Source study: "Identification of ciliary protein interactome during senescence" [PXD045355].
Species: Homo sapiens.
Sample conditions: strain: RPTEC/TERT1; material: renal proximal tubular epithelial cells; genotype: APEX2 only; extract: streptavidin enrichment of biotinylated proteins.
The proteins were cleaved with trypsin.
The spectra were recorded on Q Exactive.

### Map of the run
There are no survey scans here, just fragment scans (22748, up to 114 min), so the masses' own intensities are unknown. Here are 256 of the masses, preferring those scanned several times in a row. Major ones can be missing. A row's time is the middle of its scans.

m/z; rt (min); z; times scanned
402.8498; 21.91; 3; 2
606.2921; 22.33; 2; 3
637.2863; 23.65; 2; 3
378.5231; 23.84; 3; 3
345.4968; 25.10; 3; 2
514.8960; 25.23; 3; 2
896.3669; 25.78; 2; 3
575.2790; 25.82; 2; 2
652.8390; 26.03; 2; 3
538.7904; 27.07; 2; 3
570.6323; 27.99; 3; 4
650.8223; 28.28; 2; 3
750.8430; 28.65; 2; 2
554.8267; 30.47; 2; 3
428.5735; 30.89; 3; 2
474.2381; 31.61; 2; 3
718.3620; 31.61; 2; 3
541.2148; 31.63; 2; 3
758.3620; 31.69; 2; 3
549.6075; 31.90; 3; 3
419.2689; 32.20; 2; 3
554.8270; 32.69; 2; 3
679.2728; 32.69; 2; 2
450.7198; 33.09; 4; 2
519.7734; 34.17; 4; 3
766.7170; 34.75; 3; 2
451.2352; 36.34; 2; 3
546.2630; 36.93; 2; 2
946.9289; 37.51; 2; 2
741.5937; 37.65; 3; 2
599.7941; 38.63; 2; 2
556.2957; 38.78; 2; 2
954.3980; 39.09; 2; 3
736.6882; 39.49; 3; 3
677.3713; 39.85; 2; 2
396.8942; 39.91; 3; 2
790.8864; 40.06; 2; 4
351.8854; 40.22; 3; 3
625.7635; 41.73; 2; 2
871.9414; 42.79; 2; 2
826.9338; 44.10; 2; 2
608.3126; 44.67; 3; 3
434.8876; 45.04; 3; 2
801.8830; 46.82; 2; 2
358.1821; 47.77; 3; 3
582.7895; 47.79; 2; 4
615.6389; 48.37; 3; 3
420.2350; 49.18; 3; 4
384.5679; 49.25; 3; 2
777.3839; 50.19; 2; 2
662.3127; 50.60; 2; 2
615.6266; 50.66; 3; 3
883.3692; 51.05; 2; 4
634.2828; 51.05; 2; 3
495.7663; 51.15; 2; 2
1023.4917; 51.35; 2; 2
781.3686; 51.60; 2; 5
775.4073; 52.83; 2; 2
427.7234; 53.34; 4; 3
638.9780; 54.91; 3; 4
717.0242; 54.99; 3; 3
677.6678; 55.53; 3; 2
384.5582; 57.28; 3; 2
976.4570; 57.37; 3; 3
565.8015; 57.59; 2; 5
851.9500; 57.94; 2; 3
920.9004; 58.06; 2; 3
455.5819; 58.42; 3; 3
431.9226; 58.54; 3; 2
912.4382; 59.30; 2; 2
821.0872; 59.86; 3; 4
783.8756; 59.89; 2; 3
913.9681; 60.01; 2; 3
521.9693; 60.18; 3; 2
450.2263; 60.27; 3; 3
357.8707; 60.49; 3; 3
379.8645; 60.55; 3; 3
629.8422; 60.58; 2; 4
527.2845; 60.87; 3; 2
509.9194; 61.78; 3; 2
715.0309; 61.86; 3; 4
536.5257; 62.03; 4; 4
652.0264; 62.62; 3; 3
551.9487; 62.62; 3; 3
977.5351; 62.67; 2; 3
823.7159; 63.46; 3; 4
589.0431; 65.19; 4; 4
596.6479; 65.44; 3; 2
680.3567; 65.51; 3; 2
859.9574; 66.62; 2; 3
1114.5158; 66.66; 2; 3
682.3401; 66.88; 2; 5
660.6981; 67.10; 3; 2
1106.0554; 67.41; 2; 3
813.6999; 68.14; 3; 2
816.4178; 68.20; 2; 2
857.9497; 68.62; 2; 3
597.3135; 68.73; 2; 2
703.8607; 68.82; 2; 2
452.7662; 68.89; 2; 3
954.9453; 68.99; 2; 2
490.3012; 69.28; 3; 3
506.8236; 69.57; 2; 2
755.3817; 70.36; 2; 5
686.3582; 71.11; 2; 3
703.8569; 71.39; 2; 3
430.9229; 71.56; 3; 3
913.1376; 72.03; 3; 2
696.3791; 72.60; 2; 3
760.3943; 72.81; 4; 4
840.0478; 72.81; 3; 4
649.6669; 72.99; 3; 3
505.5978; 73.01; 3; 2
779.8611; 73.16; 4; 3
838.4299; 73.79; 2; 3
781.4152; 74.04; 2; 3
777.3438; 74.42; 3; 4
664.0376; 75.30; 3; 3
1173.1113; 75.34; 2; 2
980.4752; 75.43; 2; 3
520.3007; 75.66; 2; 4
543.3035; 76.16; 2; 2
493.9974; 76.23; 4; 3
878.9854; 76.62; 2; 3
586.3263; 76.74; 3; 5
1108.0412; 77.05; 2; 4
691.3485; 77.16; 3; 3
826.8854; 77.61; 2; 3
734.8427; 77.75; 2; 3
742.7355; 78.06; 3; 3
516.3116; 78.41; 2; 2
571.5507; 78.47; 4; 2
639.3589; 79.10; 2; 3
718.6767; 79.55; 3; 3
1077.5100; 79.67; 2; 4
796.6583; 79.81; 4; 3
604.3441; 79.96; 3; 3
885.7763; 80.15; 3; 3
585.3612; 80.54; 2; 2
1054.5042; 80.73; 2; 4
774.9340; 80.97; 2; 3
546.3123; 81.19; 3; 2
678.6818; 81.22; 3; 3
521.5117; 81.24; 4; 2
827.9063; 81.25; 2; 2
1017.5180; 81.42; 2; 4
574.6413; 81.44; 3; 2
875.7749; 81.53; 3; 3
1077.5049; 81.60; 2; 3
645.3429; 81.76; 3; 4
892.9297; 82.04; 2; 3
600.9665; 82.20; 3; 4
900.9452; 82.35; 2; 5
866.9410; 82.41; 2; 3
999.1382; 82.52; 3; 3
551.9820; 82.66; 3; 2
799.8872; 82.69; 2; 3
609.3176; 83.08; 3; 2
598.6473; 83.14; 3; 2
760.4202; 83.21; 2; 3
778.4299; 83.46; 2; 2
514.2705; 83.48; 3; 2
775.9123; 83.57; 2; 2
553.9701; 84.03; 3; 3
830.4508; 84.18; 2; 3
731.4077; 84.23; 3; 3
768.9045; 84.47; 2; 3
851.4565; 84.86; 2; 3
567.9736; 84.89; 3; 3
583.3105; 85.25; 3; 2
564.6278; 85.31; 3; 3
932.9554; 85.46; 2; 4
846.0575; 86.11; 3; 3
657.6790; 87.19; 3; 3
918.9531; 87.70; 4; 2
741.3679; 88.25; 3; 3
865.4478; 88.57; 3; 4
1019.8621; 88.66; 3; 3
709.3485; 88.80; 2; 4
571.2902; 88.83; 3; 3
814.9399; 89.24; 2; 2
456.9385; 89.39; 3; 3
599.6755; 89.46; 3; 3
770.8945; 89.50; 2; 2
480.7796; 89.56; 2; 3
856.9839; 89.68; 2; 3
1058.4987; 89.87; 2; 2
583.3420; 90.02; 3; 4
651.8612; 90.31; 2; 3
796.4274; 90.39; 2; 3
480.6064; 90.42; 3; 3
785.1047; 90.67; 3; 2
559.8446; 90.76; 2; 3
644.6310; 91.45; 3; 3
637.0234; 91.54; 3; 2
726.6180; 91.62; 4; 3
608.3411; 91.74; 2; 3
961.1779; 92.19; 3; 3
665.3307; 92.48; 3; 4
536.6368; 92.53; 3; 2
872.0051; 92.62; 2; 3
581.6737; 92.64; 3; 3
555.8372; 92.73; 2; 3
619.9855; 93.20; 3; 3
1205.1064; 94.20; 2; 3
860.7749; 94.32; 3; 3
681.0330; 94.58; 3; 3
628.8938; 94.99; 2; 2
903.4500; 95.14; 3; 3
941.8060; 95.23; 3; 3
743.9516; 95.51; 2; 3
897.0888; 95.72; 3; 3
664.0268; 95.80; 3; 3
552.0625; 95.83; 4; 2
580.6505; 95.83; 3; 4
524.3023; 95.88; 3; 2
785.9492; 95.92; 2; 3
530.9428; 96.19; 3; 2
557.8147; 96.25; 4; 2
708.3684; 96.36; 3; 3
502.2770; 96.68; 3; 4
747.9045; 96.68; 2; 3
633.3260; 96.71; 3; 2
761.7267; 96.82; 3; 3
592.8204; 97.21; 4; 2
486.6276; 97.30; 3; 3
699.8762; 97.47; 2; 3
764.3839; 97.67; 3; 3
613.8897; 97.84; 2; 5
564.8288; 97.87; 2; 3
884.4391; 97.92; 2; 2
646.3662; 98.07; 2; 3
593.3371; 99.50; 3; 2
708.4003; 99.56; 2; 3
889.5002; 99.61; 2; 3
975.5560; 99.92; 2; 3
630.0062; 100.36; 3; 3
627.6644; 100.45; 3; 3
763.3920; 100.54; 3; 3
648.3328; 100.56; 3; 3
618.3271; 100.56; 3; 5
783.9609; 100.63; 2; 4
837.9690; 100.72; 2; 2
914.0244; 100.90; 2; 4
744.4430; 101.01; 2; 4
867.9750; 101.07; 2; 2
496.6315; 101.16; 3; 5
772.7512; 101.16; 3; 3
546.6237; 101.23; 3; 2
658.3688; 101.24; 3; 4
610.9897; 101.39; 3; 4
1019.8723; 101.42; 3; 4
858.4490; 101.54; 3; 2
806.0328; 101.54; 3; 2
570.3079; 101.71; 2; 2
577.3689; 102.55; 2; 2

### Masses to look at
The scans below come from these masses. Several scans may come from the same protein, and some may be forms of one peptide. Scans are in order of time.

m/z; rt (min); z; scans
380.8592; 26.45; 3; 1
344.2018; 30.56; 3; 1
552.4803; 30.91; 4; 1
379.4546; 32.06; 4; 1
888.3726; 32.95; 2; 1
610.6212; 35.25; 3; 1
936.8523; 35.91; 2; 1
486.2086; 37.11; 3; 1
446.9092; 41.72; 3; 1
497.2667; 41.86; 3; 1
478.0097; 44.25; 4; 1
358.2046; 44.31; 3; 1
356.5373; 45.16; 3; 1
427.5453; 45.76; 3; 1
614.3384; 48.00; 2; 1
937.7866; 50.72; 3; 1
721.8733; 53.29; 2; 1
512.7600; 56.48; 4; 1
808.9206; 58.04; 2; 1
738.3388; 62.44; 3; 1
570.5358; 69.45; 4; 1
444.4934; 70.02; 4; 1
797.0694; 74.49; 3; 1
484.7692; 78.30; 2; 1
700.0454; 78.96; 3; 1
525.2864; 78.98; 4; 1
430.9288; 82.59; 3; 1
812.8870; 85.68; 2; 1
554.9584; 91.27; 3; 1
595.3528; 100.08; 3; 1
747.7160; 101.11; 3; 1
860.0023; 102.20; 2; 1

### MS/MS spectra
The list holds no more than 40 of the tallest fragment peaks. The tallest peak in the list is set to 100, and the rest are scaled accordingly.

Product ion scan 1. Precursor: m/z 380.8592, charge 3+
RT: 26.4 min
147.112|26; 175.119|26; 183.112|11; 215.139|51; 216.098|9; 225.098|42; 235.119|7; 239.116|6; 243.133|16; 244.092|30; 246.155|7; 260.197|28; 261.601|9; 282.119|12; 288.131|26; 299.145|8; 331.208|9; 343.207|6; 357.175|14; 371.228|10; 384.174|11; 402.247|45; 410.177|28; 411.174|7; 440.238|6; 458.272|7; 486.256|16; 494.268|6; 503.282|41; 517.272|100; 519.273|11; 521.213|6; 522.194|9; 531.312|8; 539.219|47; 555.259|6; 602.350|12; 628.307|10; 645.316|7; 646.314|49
Interpreted peaks: y1 +K = 147.112 | y2 +L = 260.197 | y4 +NE = 503.282 | y5 +V = 602.350 | b2 +SH = 225.098 | b3 +G = 282.119 | b4 +Q = 410.177 | b5 +E = 539.219 | y3-H2O = 371.228 | y4-NH3 = 486.256 | b5-H2O = 521.213 | b5-NH3 = 522.194 | b5-NH3^2 = 261.601 | QEV internal = 357.175
First choice: SHGQEVNELK
Confidence in the match: firm, 99%

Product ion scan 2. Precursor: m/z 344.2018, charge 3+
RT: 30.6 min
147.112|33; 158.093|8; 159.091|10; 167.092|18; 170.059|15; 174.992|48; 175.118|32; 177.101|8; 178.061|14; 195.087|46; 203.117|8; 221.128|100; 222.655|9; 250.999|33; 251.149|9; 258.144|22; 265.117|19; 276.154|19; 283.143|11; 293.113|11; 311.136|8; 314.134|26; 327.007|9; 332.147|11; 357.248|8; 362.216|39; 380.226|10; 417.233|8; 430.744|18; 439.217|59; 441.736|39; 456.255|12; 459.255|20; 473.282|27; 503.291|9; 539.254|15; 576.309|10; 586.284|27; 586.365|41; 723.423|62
Interpreted peaks: y1 +R = 175.118 | y4 +QGL = 473.282 | y5 +L = 586.365 | y6 +H = 723.423 | y6^2 = 362.216 | y7^2 +H = 430.744 | y8^2 +G = 459.255 | y1-NH3 = 158.093 | y4-NH3 = 456.255 | GHH internal = 332.147
First choice: LGHHLQGLR
Confidence in the match: firm, 99%

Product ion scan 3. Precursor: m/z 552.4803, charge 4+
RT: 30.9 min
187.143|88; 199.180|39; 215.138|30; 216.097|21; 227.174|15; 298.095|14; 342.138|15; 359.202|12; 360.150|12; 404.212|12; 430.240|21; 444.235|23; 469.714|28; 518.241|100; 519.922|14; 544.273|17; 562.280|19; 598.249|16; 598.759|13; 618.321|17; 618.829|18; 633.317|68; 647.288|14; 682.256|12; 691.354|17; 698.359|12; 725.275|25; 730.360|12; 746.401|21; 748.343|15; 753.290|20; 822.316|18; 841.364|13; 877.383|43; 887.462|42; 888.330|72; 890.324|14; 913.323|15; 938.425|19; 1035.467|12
Interpreted peaks: y6 = 647.288 | y8 +GH = 841.364 | y9 +P = 938.425 | y9^2 = 469.714 | y10 +P = 1035.467 | y10^2 = 518.241 | y11^2 +C[Carbamidomethyl] = 598.249 | b2 +C[Carbamidomethyl]H = 298.095 | b6 = 682.256 | b7 +A = 753.290 | b8 +C[Carbamidomethyl] = 913.323 | SGA internal = 216.097
First choice: C[Carbamidomethyl]HPETGAC[Carbamidomethyl]VC[Carbamidomethyl]PPGHSGAPC[Carbamidomethyl]R
Confidence in the match: good, 90%

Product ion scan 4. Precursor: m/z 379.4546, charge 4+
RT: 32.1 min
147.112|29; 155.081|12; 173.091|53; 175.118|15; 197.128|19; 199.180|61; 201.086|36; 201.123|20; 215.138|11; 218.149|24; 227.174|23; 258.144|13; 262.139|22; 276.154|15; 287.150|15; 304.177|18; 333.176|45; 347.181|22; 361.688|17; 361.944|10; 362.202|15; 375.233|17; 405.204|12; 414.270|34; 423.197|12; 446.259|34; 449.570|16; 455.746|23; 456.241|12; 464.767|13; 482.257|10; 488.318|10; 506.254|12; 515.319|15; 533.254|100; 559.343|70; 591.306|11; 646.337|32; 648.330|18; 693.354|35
Interpreted peaks: y1 +K = 147.112 | y3 +SQ = 362.202 | y6 +PSF = 693.354 | y6^2 = 347.181 | y12^3 = 449.570 | y2-NH3 = 258.144 | y3-NH3^2 = 173.091
First choice: APSTHVTKPSFSQK
Confidence in the match: good, 90%

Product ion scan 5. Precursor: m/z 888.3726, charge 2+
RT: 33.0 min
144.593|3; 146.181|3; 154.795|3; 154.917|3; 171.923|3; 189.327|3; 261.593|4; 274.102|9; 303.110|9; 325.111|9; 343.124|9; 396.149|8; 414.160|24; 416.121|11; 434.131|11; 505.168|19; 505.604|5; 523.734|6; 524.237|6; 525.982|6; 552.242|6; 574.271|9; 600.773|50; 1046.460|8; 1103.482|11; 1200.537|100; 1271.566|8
Interpreted peaks: y5 = 574.271 | y11 = 1046.460 | y11^2 = 523.734 | y12 +G = 1103.482 | y12^2 = 552.242 | y13 +P = 1200.537 | y13^2 = 600.773 | y14 +A = 1271.566 | b3 +[Acetyl]-SGS = 274.102 | b4 +C[Carbamidomethyl] = 434.131 | b5 +A = 505.168 | b4-H2O = 416.121 | C[Carbamidomethyl]AA internal = 303.110 | y11^2 iso1 = 524.237
First choice: [Acetyl]-SGSC[Carbamidomethyl]AAPGPGSGSSPAAC[Carbamidomethyl]R
Confidence in the match: good, 90%

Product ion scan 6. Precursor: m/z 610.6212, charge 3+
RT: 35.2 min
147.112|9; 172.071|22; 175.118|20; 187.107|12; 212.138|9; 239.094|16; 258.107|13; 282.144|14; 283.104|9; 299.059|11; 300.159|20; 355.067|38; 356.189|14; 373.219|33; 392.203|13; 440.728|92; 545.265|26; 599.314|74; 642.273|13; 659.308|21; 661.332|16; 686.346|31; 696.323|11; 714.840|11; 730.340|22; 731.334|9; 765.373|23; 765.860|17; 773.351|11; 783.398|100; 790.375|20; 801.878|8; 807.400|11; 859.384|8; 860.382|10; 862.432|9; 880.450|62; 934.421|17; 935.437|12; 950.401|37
Interpreted peaks: y1 +R = 175.118 | y3 +PT = 373.219 | y5 +PE = 599.314 | y5^2 = 300.159 | y6 +S = 686.346 | y7 +P = 783.398 | y7^2 = 392.203 | y8 +P = 880.450 | y8^2 = 440.728 | b5 = 661.332 | b6 +E = 790.375 | b7 +C[Carbamidomethyl] = 950.401 | y3-NH3 = 356.189 | y8-H2O = 862.432 | b6-NH3 = 773.351 | QE internal = 258.107 | PPS internal = 282.144
First choice: KFQEQEC[Carbamidomethyl]PPSPEPTR
Confidence in the match: firm, 99%

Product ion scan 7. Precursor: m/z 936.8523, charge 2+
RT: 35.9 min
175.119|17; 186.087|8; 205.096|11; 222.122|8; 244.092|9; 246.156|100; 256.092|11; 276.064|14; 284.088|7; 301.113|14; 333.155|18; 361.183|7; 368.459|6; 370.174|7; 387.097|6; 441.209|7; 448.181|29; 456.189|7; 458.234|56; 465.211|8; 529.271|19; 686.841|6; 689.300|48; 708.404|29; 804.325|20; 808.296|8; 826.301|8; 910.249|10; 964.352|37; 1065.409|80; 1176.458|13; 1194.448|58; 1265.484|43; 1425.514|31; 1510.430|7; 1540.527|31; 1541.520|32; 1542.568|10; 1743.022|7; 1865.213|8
Interpreted peaks: y1 +R = 175.119 | y2 +A = 246.156 | y3 +D = 361.183 | y4 +P = 458.234 | y5 +A = 529.271 | y6 +C[Carbamidomethyl] = 689.300 | y7 +D = 804.325 | y8 +C[Carbamidomethyl] = 964.352 | y9 +T = 1065.409 | y10 +E = 1194.448 | y11 +A = 1265.484 | y12 +C[Carbamidomethyl] = 1425.514 | b2 +FG = 205.096 | b3 +Q = 333.155 | b4 +D = 448.181 | b7 +C[Carbamidomethyl]AE = 808.296 | y4-NH3 = 441.209 | GQ internal = 186.087 | QD internal = 244.092 | DC[Carbamidomethyl] internal = 276.064 | GQD internal = 301.113
First choice: FGQDC[Carbamidomethyl]AETC[Carbamidomethyl]DC[Carbamidomethyl]APDAR
Confidence in the match: firm, 99%

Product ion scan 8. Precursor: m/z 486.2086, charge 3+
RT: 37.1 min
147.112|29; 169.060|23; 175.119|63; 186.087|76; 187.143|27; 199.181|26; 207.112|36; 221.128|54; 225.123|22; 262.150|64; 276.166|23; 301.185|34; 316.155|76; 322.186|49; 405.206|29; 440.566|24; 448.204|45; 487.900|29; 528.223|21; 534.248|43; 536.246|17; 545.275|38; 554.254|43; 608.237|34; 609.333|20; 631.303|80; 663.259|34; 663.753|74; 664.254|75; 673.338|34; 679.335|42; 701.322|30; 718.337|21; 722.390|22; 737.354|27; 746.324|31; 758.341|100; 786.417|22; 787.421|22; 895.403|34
Interpreted peaks: y1 +R = 175.119 | y2 +S = 262.150 | y4 +YE = 554.254 | y5 +F = 701.322 | y6 +G = 758.341 | y7 +H = 895.403 | y7^2 = 448.204 | y8^2 +C[Carbamidomethyl] = 528.223 | y9^2 +C[Carbamidomethyl] = 608.237 | y4-H2O = 536.246 | y10-H2O^2 = 663.259 | y10-NH3^2 = 663.753 | b2-NH3 = 225.123 | y10-NH3^2 iso1 = 664.254
First choice: LQC[Carbamidomethyl]C[Carbamidomethyl]HGFYESR
Confidence in the match: firm, 99%

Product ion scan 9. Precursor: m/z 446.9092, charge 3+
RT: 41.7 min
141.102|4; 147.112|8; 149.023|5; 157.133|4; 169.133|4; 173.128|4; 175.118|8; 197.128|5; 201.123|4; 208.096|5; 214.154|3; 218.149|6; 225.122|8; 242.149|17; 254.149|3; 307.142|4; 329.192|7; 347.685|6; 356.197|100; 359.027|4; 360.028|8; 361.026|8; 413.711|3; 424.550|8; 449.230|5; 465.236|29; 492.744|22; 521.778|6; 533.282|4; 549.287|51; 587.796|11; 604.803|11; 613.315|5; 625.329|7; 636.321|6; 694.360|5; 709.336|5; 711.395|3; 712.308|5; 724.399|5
Interpreted peaks: y1 +R = 175.118 | y3 +PG = 329.192 | y6^2 +PER = 356.197 | y7^2 +D = 413.711 | y8^2 +A = 449.230 | y9^2 +S = 492.744 | y10^2 +L = 549.287 | y11^2 +Q = 613.315 | b2 +LQ = 242.149 | y6-NH3 = 694.360 | y6-NH3^2 = 347.685 | y11-NH3^2 = 604.803 | b2-NH3 = 225.122 | a2 = 214.154 | LS-CO internal = 173.128 | LS internal = 201.123
First choice: LQLSADPERPGR
Confidence in the match: firm, 99%

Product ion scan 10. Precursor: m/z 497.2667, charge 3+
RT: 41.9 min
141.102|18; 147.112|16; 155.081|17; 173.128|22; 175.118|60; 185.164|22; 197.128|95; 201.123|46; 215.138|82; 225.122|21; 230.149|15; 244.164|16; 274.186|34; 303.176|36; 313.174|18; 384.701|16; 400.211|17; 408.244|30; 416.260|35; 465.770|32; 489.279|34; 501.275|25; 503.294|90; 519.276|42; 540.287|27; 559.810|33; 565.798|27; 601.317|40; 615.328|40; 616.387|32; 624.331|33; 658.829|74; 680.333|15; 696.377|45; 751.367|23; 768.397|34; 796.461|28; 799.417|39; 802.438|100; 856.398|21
Interpreted peaks: y1 +R = 175.118 | y2 +Q = 303.176 | y3 +I = 416.260 | y4 +S = 503.294 | y7 +GEL = 802.438 | y8^2 +K = 465.770 | y10^2 +ST = 559.810 | y11^2 +E = 624.331 | y11-H2O^2 = 615.328 | b2-H2O = 225.122 | b8-H2O = 856.398 | a2 = 215.138 | LS-CO internal = 173.128 | LS internal = 201.123 | TK internal = 230.149
First choice: EIESTKGELSIQR
Confidence in the match: firm, 99%

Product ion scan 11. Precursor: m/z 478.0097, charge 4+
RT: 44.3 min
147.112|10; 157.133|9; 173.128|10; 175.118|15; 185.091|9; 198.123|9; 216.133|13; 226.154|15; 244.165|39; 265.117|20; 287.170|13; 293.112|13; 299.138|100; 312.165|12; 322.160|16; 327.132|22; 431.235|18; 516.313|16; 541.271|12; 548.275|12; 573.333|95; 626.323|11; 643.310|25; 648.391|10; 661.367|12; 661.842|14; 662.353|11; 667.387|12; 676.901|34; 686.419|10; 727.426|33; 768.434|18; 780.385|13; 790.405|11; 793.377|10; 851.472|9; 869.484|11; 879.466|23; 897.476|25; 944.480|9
Interpreted peaks: y1 +K = 147.112 | y2 +P = 244.165 | y5 +GSK = 516.313 | y6 +G = 573.333 | y6^2 = 287.170 | y7 +I = 686.419 | y13^2 = 648.391 | y14^2 +G = 676.901 | y15^2 +T = 727.426 | b2 +YY = 327.132 | y2-H2O = 226.154 | a2 = 299.138 | SK-H2O internal = 198.123 | SK internal = 216.133 | YE-CO internal = 265.117 | YE internal = 293.112
First choice: YYETGSIRPGVIGGSKPK
Confidence in the match: firm, 99%

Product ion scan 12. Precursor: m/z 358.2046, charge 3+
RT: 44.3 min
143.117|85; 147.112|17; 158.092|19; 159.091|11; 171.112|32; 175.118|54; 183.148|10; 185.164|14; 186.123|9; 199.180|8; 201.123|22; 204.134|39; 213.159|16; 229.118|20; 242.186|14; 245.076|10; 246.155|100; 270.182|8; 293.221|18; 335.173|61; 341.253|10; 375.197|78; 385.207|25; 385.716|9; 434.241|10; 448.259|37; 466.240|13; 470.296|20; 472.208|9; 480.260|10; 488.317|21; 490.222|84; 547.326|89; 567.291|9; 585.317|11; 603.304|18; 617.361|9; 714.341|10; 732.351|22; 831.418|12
Interpreted peaks: y1 +R = 175.118 | y2 +A = 246.155 | y3 +E = 375.197 | y4 +D = 490.222 | y5 +L = 603.304 | y6 +E = 732.351 | y7 +V = 831.418 | y8^2 +K = 480.260 | b2 +LK = 242.186 | b3 +V = 341.253 | b4 +E = 470.296 | y1-NH3 = 158.092 | y6-H2O = 714.341 | VE-CO internal = 201.123 | VE internal = 229.118 | DE internal = 245.076
First choice: LKVELDEAR
Confidence in the match: firm, 99%

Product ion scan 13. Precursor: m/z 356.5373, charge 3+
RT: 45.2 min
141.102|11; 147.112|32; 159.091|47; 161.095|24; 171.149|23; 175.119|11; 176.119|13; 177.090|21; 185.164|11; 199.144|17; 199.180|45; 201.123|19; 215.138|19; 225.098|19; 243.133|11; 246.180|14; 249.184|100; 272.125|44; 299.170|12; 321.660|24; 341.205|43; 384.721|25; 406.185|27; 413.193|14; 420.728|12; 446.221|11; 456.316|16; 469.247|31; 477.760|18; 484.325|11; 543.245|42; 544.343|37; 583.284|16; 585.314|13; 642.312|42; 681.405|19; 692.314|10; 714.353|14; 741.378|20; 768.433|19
Interpreted peaks: y1 +K = 147.112 | y2 +V = 246.180 | y5 +GLQ = 544.343 | y6 +H = 681.405 | y6^2 = 341.205 | y7 +S = 768.433 | y7^2 = 384.721 | y8^2 +W = 477.760 | y8-NH3^2 = 469.247 | GLQ internal = 299.170 | imm(W) = 159.091
First choice: IWSHGLQVK
Confidence in the match: firm, 99%

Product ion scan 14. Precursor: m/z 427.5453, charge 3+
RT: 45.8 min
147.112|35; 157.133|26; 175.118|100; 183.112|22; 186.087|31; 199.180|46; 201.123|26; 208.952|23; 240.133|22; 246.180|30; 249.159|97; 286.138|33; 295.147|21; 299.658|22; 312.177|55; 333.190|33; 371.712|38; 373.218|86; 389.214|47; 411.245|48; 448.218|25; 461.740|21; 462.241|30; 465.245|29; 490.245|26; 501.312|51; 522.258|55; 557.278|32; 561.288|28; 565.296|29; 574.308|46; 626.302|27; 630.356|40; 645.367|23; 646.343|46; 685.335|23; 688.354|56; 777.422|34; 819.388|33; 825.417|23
Interpreted peaks: y1 +R = 175.118 | y2 +H = 312.177 | y3 +V = 411.245 | y4 +Y = 574.308 | y5 +N = 688.354 | y6 +M = 819.388 | y2-NH3 = 295.147 | y4-NH3 = 557.278 | a2 = 249.159
First choice: YLANMNYVHR
Confidence in the match: firm, 99%

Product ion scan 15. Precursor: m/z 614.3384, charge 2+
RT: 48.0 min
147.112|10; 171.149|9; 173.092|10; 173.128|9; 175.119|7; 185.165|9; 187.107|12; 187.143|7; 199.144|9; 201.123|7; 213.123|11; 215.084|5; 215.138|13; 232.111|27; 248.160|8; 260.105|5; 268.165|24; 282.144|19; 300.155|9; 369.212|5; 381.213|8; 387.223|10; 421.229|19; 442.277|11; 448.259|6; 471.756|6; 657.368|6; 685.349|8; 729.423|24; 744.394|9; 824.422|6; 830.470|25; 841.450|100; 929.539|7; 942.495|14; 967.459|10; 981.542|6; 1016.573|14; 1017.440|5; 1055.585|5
Interpreted peaks: y1 +R = 175.119 | y4 +PLG = 442.277 | y6 +NT = 657.368 | y7 +S = 744.394 | y8 +P = 841.450 | y8^2 = 421.229 | y9 +T = 942.495 | y9^2 = 471.756 | y10 +L = 1055.585 | b2 +AT = 173.092 | b4 +LT = 387.223 | b7 +PSN = 685.349 | y8-NH3 = 824.422 | b3-H2O = 268.165 | b4-H2O = 369.212 | TL-CO internal = 187.143 | TL internal = 215.138
First choice: ATLTPSNTPLGR
Confidence in the match: firm, 99%

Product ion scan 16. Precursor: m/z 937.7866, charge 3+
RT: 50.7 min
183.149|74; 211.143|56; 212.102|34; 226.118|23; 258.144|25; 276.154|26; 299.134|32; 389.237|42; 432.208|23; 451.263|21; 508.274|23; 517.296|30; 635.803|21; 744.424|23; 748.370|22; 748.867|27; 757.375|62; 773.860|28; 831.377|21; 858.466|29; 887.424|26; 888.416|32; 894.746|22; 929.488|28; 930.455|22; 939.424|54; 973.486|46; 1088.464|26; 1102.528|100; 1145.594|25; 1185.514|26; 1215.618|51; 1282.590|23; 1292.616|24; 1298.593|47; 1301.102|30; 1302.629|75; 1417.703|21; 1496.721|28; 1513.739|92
Interpreted peaks: y2 +EK = 276.154 | y3 +L = 389.237 | y4 +Q = 517.296 | y6 +NL = 744.424 | y7 +N = 858.466 | y8 +D = 973.486 | y9 +E = 1102.528 | y10 +L = 1215.618 | y11 +S = 1302.629 | y13 +PN = 1513.739 | y13^2 = 757.375 | y22^2 = 1301.102 | b2 +LP = 211.143 | b11 = 1298.593 | y2-H2O = 258.144 | y13-NH3 = 1496.721 | y13-H2O^2 = 748.370 | y13-NH3^2 = 748.867 | a2 = 183.149 | PN internal = 212.102 | PQ internal = 226.118 | PNS internal = 299.134 | PPQK internal = 451.263
First choice: LPPQKEETQSC[Carbamidomethyl]PNSLEDNNLQLEK
Confidence in the match: good, 90%

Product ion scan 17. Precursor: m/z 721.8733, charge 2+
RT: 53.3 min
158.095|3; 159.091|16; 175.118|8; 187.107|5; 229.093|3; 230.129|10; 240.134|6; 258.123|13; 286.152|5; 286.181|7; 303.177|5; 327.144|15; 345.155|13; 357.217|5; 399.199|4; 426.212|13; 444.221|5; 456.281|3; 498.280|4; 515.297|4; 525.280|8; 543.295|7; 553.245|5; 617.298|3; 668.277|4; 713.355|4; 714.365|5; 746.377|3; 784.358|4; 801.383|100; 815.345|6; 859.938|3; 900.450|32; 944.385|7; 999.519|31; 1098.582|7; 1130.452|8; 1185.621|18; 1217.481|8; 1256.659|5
Interpreted peaks: y1 +R = 175.118 | y10 = 1185.621 | y1-NH3 = 158.095 | b2-H2O = 240.134 | prec-NH3^2 = 713.355
First choice: EKLHLSSPDNFR
Confidence in the match: tentative, 60%
Could also be: other (tentative, 40%)

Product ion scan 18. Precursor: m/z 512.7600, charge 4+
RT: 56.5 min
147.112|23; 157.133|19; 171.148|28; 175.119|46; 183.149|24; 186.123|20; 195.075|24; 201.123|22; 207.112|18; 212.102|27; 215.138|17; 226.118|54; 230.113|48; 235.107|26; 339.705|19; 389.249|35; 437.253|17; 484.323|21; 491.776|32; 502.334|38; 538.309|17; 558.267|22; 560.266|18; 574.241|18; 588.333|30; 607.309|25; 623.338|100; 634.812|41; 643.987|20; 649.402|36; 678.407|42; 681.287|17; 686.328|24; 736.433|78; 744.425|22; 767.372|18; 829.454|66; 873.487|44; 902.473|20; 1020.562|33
Interpreted peaks: y1 +R = 175.119 | y3 +IT = 389.249 | y4 +I = 502.334 | y5 +F = 649.402 | y6 +S = 736.433 | y7 +H = 873.487 | y7^2 = 437.253 | y8 +F = 1020.562 | y10^2 +PQ = 623.338 | b2 +TQ = 230.113 | y3-H2O^2 = 186.123 | y4-H2O = 484.323 | b2-H2O = 212.102 | SF-CO internal = 207.112 | IT internal = 215.138 | PQ internal = 226.118 | SF internal = 235.107
First choice: TQTDNKDPQFHSFIITR
Confidence in the match: firm, 99%

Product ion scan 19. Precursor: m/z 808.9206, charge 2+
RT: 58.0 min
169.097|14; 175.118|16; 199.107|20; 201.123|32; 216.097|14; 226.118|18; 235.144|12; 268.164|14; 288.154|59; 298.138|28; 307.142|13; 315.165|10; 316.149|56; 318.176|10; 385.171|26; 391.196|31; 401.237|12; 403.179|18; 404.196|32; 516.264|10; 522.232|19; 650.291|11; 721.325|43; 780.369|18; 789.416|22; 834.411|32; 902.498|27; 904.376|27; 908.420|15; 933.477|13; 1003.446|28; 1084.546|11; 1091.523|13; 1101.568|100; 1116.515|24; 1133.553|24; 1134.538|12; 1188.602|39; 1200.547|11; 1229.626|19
Interpreted peaks: y2 +C[Carbamidomethyl]K = 307.142 | y4 +TN = 522.232 | y5 +Q = 650.291 | y6 +A = 721.325 | y7 +I = 834.411 | y8 +V = 933.477 | y10 +PA = 1101.568 | y11 +S = 1188.602 | b2 +LS = 201.123 | b3 +D = 316.149 | b5 +LS = 516.264 | y10-NH3 = 1084.546 | b3-H2O = 298.138 | a3 = 288.154 | PA internal = 169.097 | TN internal = 216.097 | PAV internal = 268.164 | SDLS internal = 403.179
First choice: LSDLSPAVIAQTNC[Carbamidomethyl]K
Confidence in the match: firm, 99%

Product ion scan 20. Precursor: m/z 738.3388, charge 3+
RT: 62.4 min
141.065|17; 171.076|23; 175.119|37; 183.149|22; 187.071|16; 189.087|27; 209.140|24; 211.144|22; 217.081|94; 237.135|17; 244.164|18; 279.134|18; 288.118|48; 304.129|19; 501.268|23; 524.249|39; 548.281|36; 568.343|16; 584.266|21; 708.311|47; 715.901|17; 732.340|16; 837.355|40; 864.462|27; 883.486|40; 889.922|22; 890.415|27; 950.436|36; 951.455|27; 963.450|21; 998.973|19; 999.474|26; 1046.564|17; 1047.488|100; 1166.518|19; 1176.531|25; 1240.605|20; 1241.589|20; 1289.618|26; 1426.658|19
Interpreted peaks: y1 +R = 175.119 | y4 +PFE = 548.281 | y5 +C[Carbamidomethyl] = 708.311 | y6 +E = 837.355 | y7 +L = 950.436 | y8 +P = 1047.488 | y8^2 = 524.249 | y9 +E = 1176.531 | y10 +L = 1289.618 | y14^2 = 889.922 | y15^2 +F = 963.450 | y16^2 +A = 998.973 | b2 +TD = 217.081 | b3 +A = 288.118 | b10 = 1166.518 | a2 = 189.087 | prec-H2O^3 = 732.340 | PL-CO internal = 183.149 | DA internal = 187.071 | PL internal = 211.144 | y16^2 iso1 = 999.474
First choice: TDAFSQHHLEPLEC[Carbamidomethyl]PFER
Confidence in the match: firm, 99%

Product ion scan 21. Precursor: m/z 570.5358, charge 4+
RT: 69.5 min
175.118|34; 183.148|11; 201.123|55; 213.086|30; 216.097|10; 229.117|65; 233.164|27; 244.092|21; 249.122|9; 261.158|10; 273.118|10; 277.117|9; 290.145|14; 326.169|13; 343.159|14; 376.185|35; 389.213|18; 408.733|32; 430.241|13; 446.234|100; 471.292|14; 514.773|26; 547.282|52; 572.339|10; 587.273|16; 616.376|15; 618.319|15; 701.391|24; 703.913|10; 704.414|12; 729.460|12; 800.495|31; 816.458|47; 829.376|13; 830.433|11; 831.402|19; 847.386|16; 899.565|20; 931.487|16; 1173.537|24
Interpreted peaks: y1 +R = 175.118 | y2 +D = 290.145 | y3 +V = 389.213 | y4 +G = 446.234 | y5 +T = 547.282 | y6 +A = 618.319 | y9 +GGD = 847.386 | b2 +VE = 229.117 | b3 +F = 376.185 | b15^2 = 831.402 | y2-NH3 = 273.118 | y9-H2O = 829.376 | a2 = 201.123 | FL-CO internal = 233.164 | GDA internal = 244.092 | EF-CO internal = 249.122 | FL internal = 261.158 | EF internal = 277.117 | LGGD internal = 343.159
First choice: VEFLPVHWHSSLGGDATGVDR
Confidence in the match: good, 90%

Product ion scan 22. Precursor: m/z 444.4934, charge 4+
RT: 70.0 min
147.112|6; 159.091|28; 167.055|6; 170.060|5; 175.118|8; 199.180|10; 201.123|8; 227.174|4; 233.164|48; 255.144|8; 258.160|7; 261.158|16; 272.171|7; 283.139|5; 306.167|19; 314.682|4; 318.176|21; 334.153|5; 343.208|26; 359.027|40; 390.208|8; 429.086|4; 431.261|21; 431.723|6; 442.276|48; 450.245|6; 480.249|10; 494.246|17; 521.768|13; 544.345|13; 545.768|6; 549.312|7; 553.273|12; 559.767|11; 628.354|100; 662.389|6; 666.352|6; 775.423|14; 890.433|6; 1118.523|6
Interpreted peaks: y1 +K = 147.112 | y2 +N = 261.158 | y3 +G = 318.176 | y4 +I = 431.261 | y5 +L = 544.345 | b7 = 890.433 | b8^2 +P = 494.246 | b9 +M = 1118.523 | b9^2 = 559.767
First choice: VKDRDEFPMILIGNK
Confidence in the match: firm, 99%

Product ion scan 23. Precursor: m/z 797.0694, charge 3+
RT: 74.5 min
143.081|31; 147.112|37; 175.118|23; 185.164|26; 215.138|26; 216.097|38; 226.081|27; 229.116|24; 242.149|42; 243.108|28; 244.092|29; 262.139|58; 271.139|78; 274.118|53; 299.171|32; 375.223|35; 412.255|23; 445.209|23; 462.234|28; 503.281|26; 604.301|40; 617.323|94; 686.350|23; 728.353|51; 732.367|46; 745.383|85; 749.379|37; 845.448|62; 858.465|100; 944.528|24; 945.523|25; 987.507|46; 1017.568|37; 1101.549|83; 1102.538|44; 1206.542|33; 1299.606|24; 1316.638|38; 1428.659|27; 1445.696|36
Interpreted peaks: y1 +K = 147.112 | y2 +D = 262.139 | y3 +L = 375.223 | y4 +Q = 503.281 | y5 +N = 617.323 | y6 +Q = 745.383 | y7 +L = 858.465 | y8 +E = 987.507 | y9 +N = 1101.549 | y11 +SQ = 1316.638 | b2 +AA = 143.081 | b3 +Q = 271.139 | b7 = 732.367 | b8 +L = 845.448 | y6-NH3 = 728.353 | y11-NH3 = 1299.606 | y12-NH3 = 1428.659 | SQ internal = 216.097 | NE-H2O internal = 226.081 | VE internal = 229.116 | LQ internal = 242.149 | QN internal = 243.108 | NE internal = 244.092 | GLQ internal = 299.171 | GLQL internal = 412.255 | QYGL internal = 462.234
First choice: AAQYGLQLVESQNELQNQLDK
Confidence in the match: firm, 99%

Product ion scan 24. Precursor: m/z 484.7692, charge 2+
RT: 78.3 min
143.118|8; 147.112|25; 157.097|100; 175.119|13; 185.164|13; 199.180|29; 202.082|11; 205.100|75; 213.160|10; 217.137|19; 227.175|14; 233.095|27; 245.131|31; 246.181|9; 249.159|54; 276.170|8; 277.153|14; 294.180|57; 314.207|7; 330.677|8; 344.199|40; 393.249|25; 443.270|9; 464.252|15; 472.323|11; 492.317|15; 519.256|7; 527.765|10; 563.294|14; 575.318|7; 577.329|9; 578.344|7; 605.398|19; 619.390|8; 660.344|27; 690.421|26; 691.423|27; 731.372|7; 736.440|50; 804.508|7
Interpreted peaks: y1 +K = 147.112 | y2 +F = 294.180 | y3 +V = 393.249 | y4 +V = 492.317 | y5 +L = 605.398 | y6 +M = 736.440 | b2 +TM = 233.095 | y2-H2O = 276.170 | y2-NH3 = 277.153 | a2 = 205.100 | MLV internal = 344.199 | MLVV internal = 443.270
First choice: TMMLVVFK
Confidence in the match: firm, 99%

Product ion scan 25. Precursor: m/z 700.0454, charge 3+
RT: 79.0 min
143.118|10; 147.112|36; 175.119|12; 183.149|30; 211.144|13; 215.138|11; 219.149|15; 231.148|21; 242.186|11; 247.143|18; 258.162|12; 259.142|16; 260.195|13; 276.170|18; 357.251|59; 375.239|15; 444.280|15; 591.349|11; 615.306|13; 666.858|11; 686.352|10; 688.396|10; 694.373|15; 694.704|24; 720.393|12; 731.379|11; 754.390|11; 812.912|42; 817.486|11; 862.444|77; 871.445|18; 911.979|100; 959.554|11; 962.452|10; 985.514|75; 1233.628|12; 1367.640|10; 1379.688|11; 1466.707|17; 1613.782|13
Interpreted peaks: y1 +K = 147.112 | y2 +L = 260.195 | y3 +P = 357.251 | y4 +S = 444.280 | y5 +F = 591.349 | y6 +E = 720.393 | y10 = 1233.628 | y11^2 +V = 666.858 | y12^2 +E = 731.379 | y13^2 +Y = 812.912 | y14^2 +V = 862.444 | y15^2 +V = 911.979 | y16^2 +F = 985.514 | b2 +KF = 276.170 | b3 +V = 375.239 | b12^2 = 754.390 | b14^2 +FS = 871.445 | y2-H2O = 242.186 | b2-H2O = 258.162 | b2-NH3 = 259.142 | prec-NH3^3 = 694.373 | PL-CO internal = 183.149 | PL internal = 211.144 | FV-CO internal = 219.149 | FV internal = 247.143 | prec-NH3^3 iso1 = 694.704
First choice: KFVVYEVLREDEFSPLK
Confidence in the match: firm, 99%

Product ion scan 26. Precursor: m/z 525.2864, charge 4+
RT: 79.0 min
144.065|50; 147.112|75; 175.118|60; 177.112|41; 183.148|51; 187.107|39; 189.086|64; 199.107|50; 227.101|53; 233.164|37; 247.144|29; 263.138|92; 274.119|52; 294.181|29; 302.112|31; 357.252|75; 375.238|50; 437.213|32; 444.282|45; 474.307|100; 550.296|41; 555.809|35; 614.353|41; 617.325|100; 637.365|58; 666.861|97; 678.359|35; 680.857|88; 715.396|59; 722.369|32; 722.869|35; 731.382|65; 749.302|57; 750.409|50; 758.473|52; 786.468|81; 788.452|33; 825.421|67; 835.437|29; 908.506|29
Same neutral mass as scan 25, in a different charge state and at about the same time. Shared peaks include scan 25's b3, y1, y3, y4, y11^2 and y12^2.
Interpreted peaks: y1 +K = 147.112 | y3 +PL = 357.252 | y4 +S = 444.282 | y10^2 = 617.325 | y11^2 +V = 666.861 | y12^2 +E = 731.382 | b3 +KFV = 375.238 | b4 +V = 474.307 | b5 +Y = 637.365 | y12-H2O^2 = 722.369 | y12-NH3^2 = 722.869 | b11-H2O^2 = 680.857
First choice: KFVVYEVLREDEFSPLK
Confidence in the match: firm, 99%

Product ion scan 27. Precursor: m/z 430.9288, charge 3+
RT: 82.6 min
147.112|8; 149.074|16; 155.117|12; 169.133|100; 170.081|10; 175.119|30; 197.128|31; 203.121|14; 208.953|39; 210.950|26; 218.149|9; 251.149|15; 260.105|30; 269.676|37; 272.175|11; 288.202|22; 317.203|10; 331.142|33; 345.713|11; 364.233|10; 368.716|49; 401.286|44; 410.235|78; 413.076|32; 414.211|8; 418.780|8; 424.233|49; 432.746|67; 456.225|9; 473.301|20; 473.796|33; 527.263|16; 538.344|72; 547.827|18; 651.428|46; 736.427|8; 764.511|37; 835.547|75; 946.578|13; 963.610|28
Interpreted peaks: y1 +R = 175.119 | y2 +I = 288.202 | y3 +I = 401.286 | y4 +H = 538.344 | y4^2 = 269.676 | y5 +L = 651.428 | y6 +L = 764.511 | y7 +A = 835.547 | y8 +Q = 963.610 | y9^2 +M = 547.827 | b2 +PV = 197.128 | b4 +MQ = 456.225 | b5 +A = 527.263 | y8-NH3 = 946.578 | y8-NH3^2 = 473.796 | a2 = 169.133 | LH internal = 251.149 | MQ internal = 260.105 | MQA internal = 331.142 | LLH internal = 364.233
First choice: PVMQALLHIIR
Confidence in the match: good, 90%

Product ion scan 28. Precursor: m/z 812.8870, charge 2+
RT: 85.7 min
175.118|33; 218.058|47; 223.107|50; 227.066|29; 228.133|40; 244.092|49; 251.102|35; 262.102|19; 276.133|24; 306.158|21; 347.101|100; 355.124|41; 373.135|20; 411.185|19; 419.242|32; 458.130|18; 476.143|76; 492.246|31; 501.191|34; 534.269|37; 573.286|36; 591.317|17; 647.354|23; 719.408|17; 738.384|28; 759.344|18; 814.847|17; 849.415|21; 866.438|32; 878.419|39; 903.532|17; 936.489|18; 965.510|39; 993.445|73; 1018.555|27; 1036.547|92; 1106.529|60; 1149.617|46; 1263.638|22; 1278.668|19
Interpreted peaks: y4 = 492.246 | y5 +V = 591.317 | y6 +F = 738.384 | y7 +Q = 866.438 | y8 +V = 965.510 | y9 +A = 1036.547 | y10 +I = 1149.617 | y11 +E = 1278.668 | b2 +C[Carbamidomethyl]G = 218.058 | b3 +E = 347.101 | b4 +E = 476.143 | y7-NH3 = 849.415 | b4-H2O = 458.130 | VQ internal = 228.133 | QF internal = 276.133
First choice: C[Carbamidomethyl]GEEIAVQFVDMVK
Confidence in the match: firm, 99%

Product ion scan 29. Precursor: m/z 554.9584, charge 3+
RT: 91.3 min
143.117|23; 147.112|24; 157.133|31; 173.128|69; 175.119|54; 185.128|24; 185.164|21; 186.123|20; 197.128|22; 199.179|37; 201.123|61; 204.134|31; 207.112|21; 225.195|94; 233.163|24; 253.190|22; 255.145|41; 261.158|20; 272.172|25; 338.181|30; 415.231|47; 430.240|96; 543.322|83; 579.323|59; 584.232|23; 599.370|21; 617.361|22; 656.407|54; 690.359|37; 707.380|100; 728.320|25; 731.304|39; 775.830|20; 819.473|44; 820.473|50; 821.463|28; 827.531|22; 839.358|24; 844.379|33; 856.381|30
Interpreted peaks: y1 +R = 175.119 | y2 +P = 272.172 | y4 +SA = 430.240 | y5 +L = 543.322 | y6 +L = 656.407 | y7 +Y = 819.473 | b6 = 584.232 | b7 +F = 731.304 | b8 +L = 844.379 | y2-NH3 = 255.145 | y4-NH3^2 = 207.112
First choice: QDGDPAFLYLLSAPR
Confidence in the match: good, 90%

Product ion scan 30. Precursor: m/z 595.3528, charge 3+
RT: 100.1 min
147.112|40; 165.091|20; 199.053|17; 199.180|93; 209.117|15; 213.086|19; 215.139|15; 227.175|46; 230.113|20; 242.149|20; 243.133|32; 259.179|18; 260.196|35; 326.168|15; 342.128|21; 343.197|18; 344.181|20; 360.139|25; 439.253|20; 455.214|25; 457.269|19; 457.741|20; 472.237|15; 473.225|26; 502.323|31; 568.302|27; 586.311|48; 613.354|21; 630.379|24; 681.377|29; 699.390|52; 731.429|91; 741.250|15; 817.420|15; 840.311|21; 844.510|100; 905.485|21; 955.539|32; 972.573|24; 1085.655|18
Interpreted peaks: y1 +K = 147.112 | y2 +L = 260.196 | y4 +LE = 502.323 | y5 +Q = 630.379 | y6 +T = 731.429 | y7 +L = 844.510 | y8 +Q = 972.573 | y9 +L = 1085.655 | b2 +LI = 227.175 | b4 +ET = 457.269 | b5 +E = 586.311 | b6 +L = 699.390 | y5-NH3 = 613.354 | y8-NH3 = 955.539 | b4-H2O = 439.253 | b5-H2O = 568.302 | b6-H2O = 681.377 | a2 = 199.180 | LT internal = 215.139 | TQ internal = 230.113 | LQ internal = 242.149 | IE internal = 243.133 | IET-H2O internal = 326.168 | ETE-H2O internal = 342.128 | QLT internal = 343.197 | IET internal = 344.181 | ETE internal = 360.139 | TQLE internal = 472.237 | IETE internal = 473.225
First choice: LIETELLQLTQLELK
Confidence in the match: firm, 99%

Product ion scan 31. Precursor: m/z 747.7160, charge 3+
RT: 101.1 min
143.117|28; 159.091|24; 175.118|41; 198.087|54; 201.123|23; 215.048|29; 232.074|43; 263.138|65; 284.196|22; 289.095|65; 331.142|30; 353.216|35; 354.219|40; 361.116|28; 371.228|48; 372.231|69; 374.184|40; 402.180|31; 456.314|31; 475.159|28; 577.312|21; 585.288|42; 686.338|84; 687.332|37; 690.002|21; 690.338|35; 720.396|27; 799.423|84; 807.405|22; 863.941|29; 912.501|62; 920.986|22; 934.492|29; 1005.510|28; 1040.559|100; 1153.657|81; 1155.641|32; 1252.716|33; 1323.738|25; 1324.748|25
Interpreted peaks: y1 +R = 175.118 | y4 +C[Carbamidomethyl]HL = 585.288 | y5 +T = 686.338 | y6 +L = 799.423 | y7 +L = 912.501 | y8 +Q = 1040.559 | y9 +L = 1153.657 | y10 +V = 1252.716 | y11 +A = 1323.738 | y14^2 +NC[Carbamidomethyl]E = 863.941 | b2 +AC[Carbamidomethyl] = 232.074 | b3 +G = 289.095 | b4 +L = 402.180 | a4 = 374.184 | GLL internal = 284.196 | C[Carbamidomethyl]GL internal = 331.142 | C[Carbamidomethyl]EA internal = 361.116 | NC[Carbamidomethyl]EA internal = 475.159 | y11 iso1 = 1324.748
First choice: AC[Carbamidomethyl]GLLNC[Carbamidomethyl]EAVLQLLTC[Carbamidomethyl]HLR
Confidence in the match: firm, 99%

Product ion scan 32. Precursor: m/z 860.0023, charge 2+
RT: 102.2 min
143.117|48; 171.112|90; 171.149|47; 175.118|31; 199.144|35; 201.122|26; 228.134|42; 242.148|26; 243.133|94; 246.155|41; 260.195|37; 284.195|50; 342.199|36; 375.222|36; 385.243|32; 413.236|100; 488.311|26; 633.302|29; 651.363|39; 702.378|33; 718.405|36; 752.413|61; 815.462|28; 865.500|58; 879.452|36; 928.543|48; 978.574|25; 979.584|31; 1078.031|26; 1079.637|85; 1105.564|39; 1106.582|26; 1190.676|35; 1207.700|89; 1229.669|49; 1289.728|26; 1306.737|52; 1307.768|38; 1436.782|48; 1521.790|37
Interpreted peaks: y2 +LK = 260.195 | y3 +D = 375.222 | y4 +I = 488.311 | y5 +Y = 651.363 | y6 +T = 752.413 | y7 +I = 865.500 | y8 +L = 978.574 | y9 +T = 1079.637 | y10 +Q = 1207.700 | y11 +V = 1306.737 | y12^2 +E = 718.405 | b2 +AV = 171.112 | b3 +I = 284.195 | b4 +E = 413.236 | y10-NH3 = 1190.676 | y11-NH3 = 1289.728 | y14-H2O^2 = 815.462 | a2 = 143.117 | a4 = 385.243 | VQ internal = 228.134 | IE internal = 243.133 | VIE internal = 342.199
First choice: AVIEVQTLITYIDLK
Confidence in the match: firm, 99%

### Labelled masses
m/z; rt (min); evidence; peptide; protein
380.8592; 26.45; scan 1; SHGQEVNELK; SPDL1
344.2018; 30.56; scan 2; LGHHLQGLR; VPS51
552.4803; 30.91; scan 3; C[Carbamidomethyl]HPETGAC[Carbamidomethyl]VC[Carbamidomethyl]PPGHSGAPC[Carbamidomethyl]R; PEAR1
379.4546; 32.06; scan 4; APSTHVTKPSFSQK; ARHGAP21
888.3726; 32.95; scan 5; [Acetyl]-SGSC[Carbamidomethyl]AAPGPGSGSSPAAC[Carbamidomethyl]R; DENND5B
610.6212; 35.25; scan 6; KFQEQEC[Carbamidomethyl]PPSPEPTR; RRAS2
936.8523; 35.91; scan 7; FGQDC[Carbamidomethyl]AETC[Carbamidomethyl]DC[Carbamidomethyl]APDAR; PEAR1
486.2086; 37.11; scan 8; LQC[Carbamidomethyl]C[Carbamidomethyl]HGFYESR; PEAR1
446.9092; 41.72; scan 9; LQLSADPERPGR; SHARPIN
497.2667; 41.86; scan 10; EIESTKGELSIQR; SPDL1
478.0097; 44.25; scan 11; YYETGSIRPGVIGGSKPK; PAX8
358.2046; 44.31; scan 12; LKVELDEAR; SPDL1
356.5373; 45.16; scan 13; IWSHGLQVK; DENND5B (or a close relative)
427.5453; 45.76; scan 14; YLANMNYVHR; EPHA2
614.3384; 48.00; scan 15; ATLTPSNTPLGR; PAX8
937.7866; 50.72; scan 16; LPPQKEETQSC[Carbamidomethyl]PNSLEDNNLQLEK; SPDL1
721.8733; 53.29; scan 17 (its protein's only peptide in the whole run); EKLHLSSPDNFR (uncertain); MYO6, if the peptide is right (rests on one peptide)
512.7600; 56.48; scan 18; TQTDNKDPQFHSFIITR; DENND5B
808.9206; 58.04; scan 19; LSDLSPAVIAQTNC[Carbamidomethyl]K; DENND5B
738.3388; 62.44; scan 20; TDAFSQHHLEPLEC[Carbamidomethyl]PFER; PAX8
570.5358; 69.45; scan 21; VEFLPVHWHSSLGGDATGVDR; SEC23IP
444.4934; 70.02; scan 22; VKDRDEFPMILIGNK; RRAS2
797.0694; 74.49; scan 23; AAQYGLQLVESQNELQNQLDK; SPDL1
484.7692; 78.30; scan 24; TMMLVVFK; STRIP1 (or a close relative)
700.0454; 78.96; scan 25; KFVVYEVLREDEFSPLK; UAP1
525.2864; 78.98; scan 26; KFVVYEVLREDEFSPLK; UAP1
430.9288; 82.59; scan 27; PVMQALLHIIR; -
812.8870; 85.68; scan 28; C[Carbamidomethyl]GEEIAVQFVDMVK; PHGDH
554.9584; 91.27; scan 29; QDGDPAFLYLLSAPR; SHARPIN
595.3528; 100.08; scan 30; LIETELLQLTQLELK; LRSAM1
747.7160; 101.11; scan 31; AC[Carbamidomethyl]GLLNC[Carbamidomethyl]EAVLQLLTC[Carbamidomethyl]HLR; TEPSIN
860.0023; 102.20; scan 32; AVIEVQTLITYIDLK; BAG5

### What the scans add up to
- Scans 1, 10, 12, 16 and 23: 5 peptides of Protein Spindly (SPDL1, Q96EA4). These scans cover residues 23-43, 101-110, 116-124, 381-393 and 480-503 of its 605 residues.
- Scans 3, 7 and 8: 3 peptides of Platelet endothelial aggregation receptor 1 (PEAR1, Q5VY43). These scans cover residues 88-98, 311-326 and 716-735 of its 1037 residues.
- Scans 5, 13, 18 and 19: 4 peptides of DENN domain-containing protein 5B (DENND5B, Q6ZUT9). These scans cover residues 2-20, 90-106, 720-734 and 788-796 of its 1274 residues. 1 of the peptides could also come from a close relative.
- Scans 6 and 22: 2 peptides of Ras-related protein R-Ras2 (RRAS2, P62070). These scans cover residues 114-128 and 177-191 of its 204 residues.
- Scans 9 and 29: 2 peptides of Sharpin (SHARPIN, Q9H0F6). These scans cover residues 44-55 and 290-304 of its 387 residues.
- Scans 11, 15 and 20: 3 peptides of Paired box protein Pax-8 (PAX8, Q06710). These scans cover residues 65-82, 225-242 and 276-287 of its 450 residues.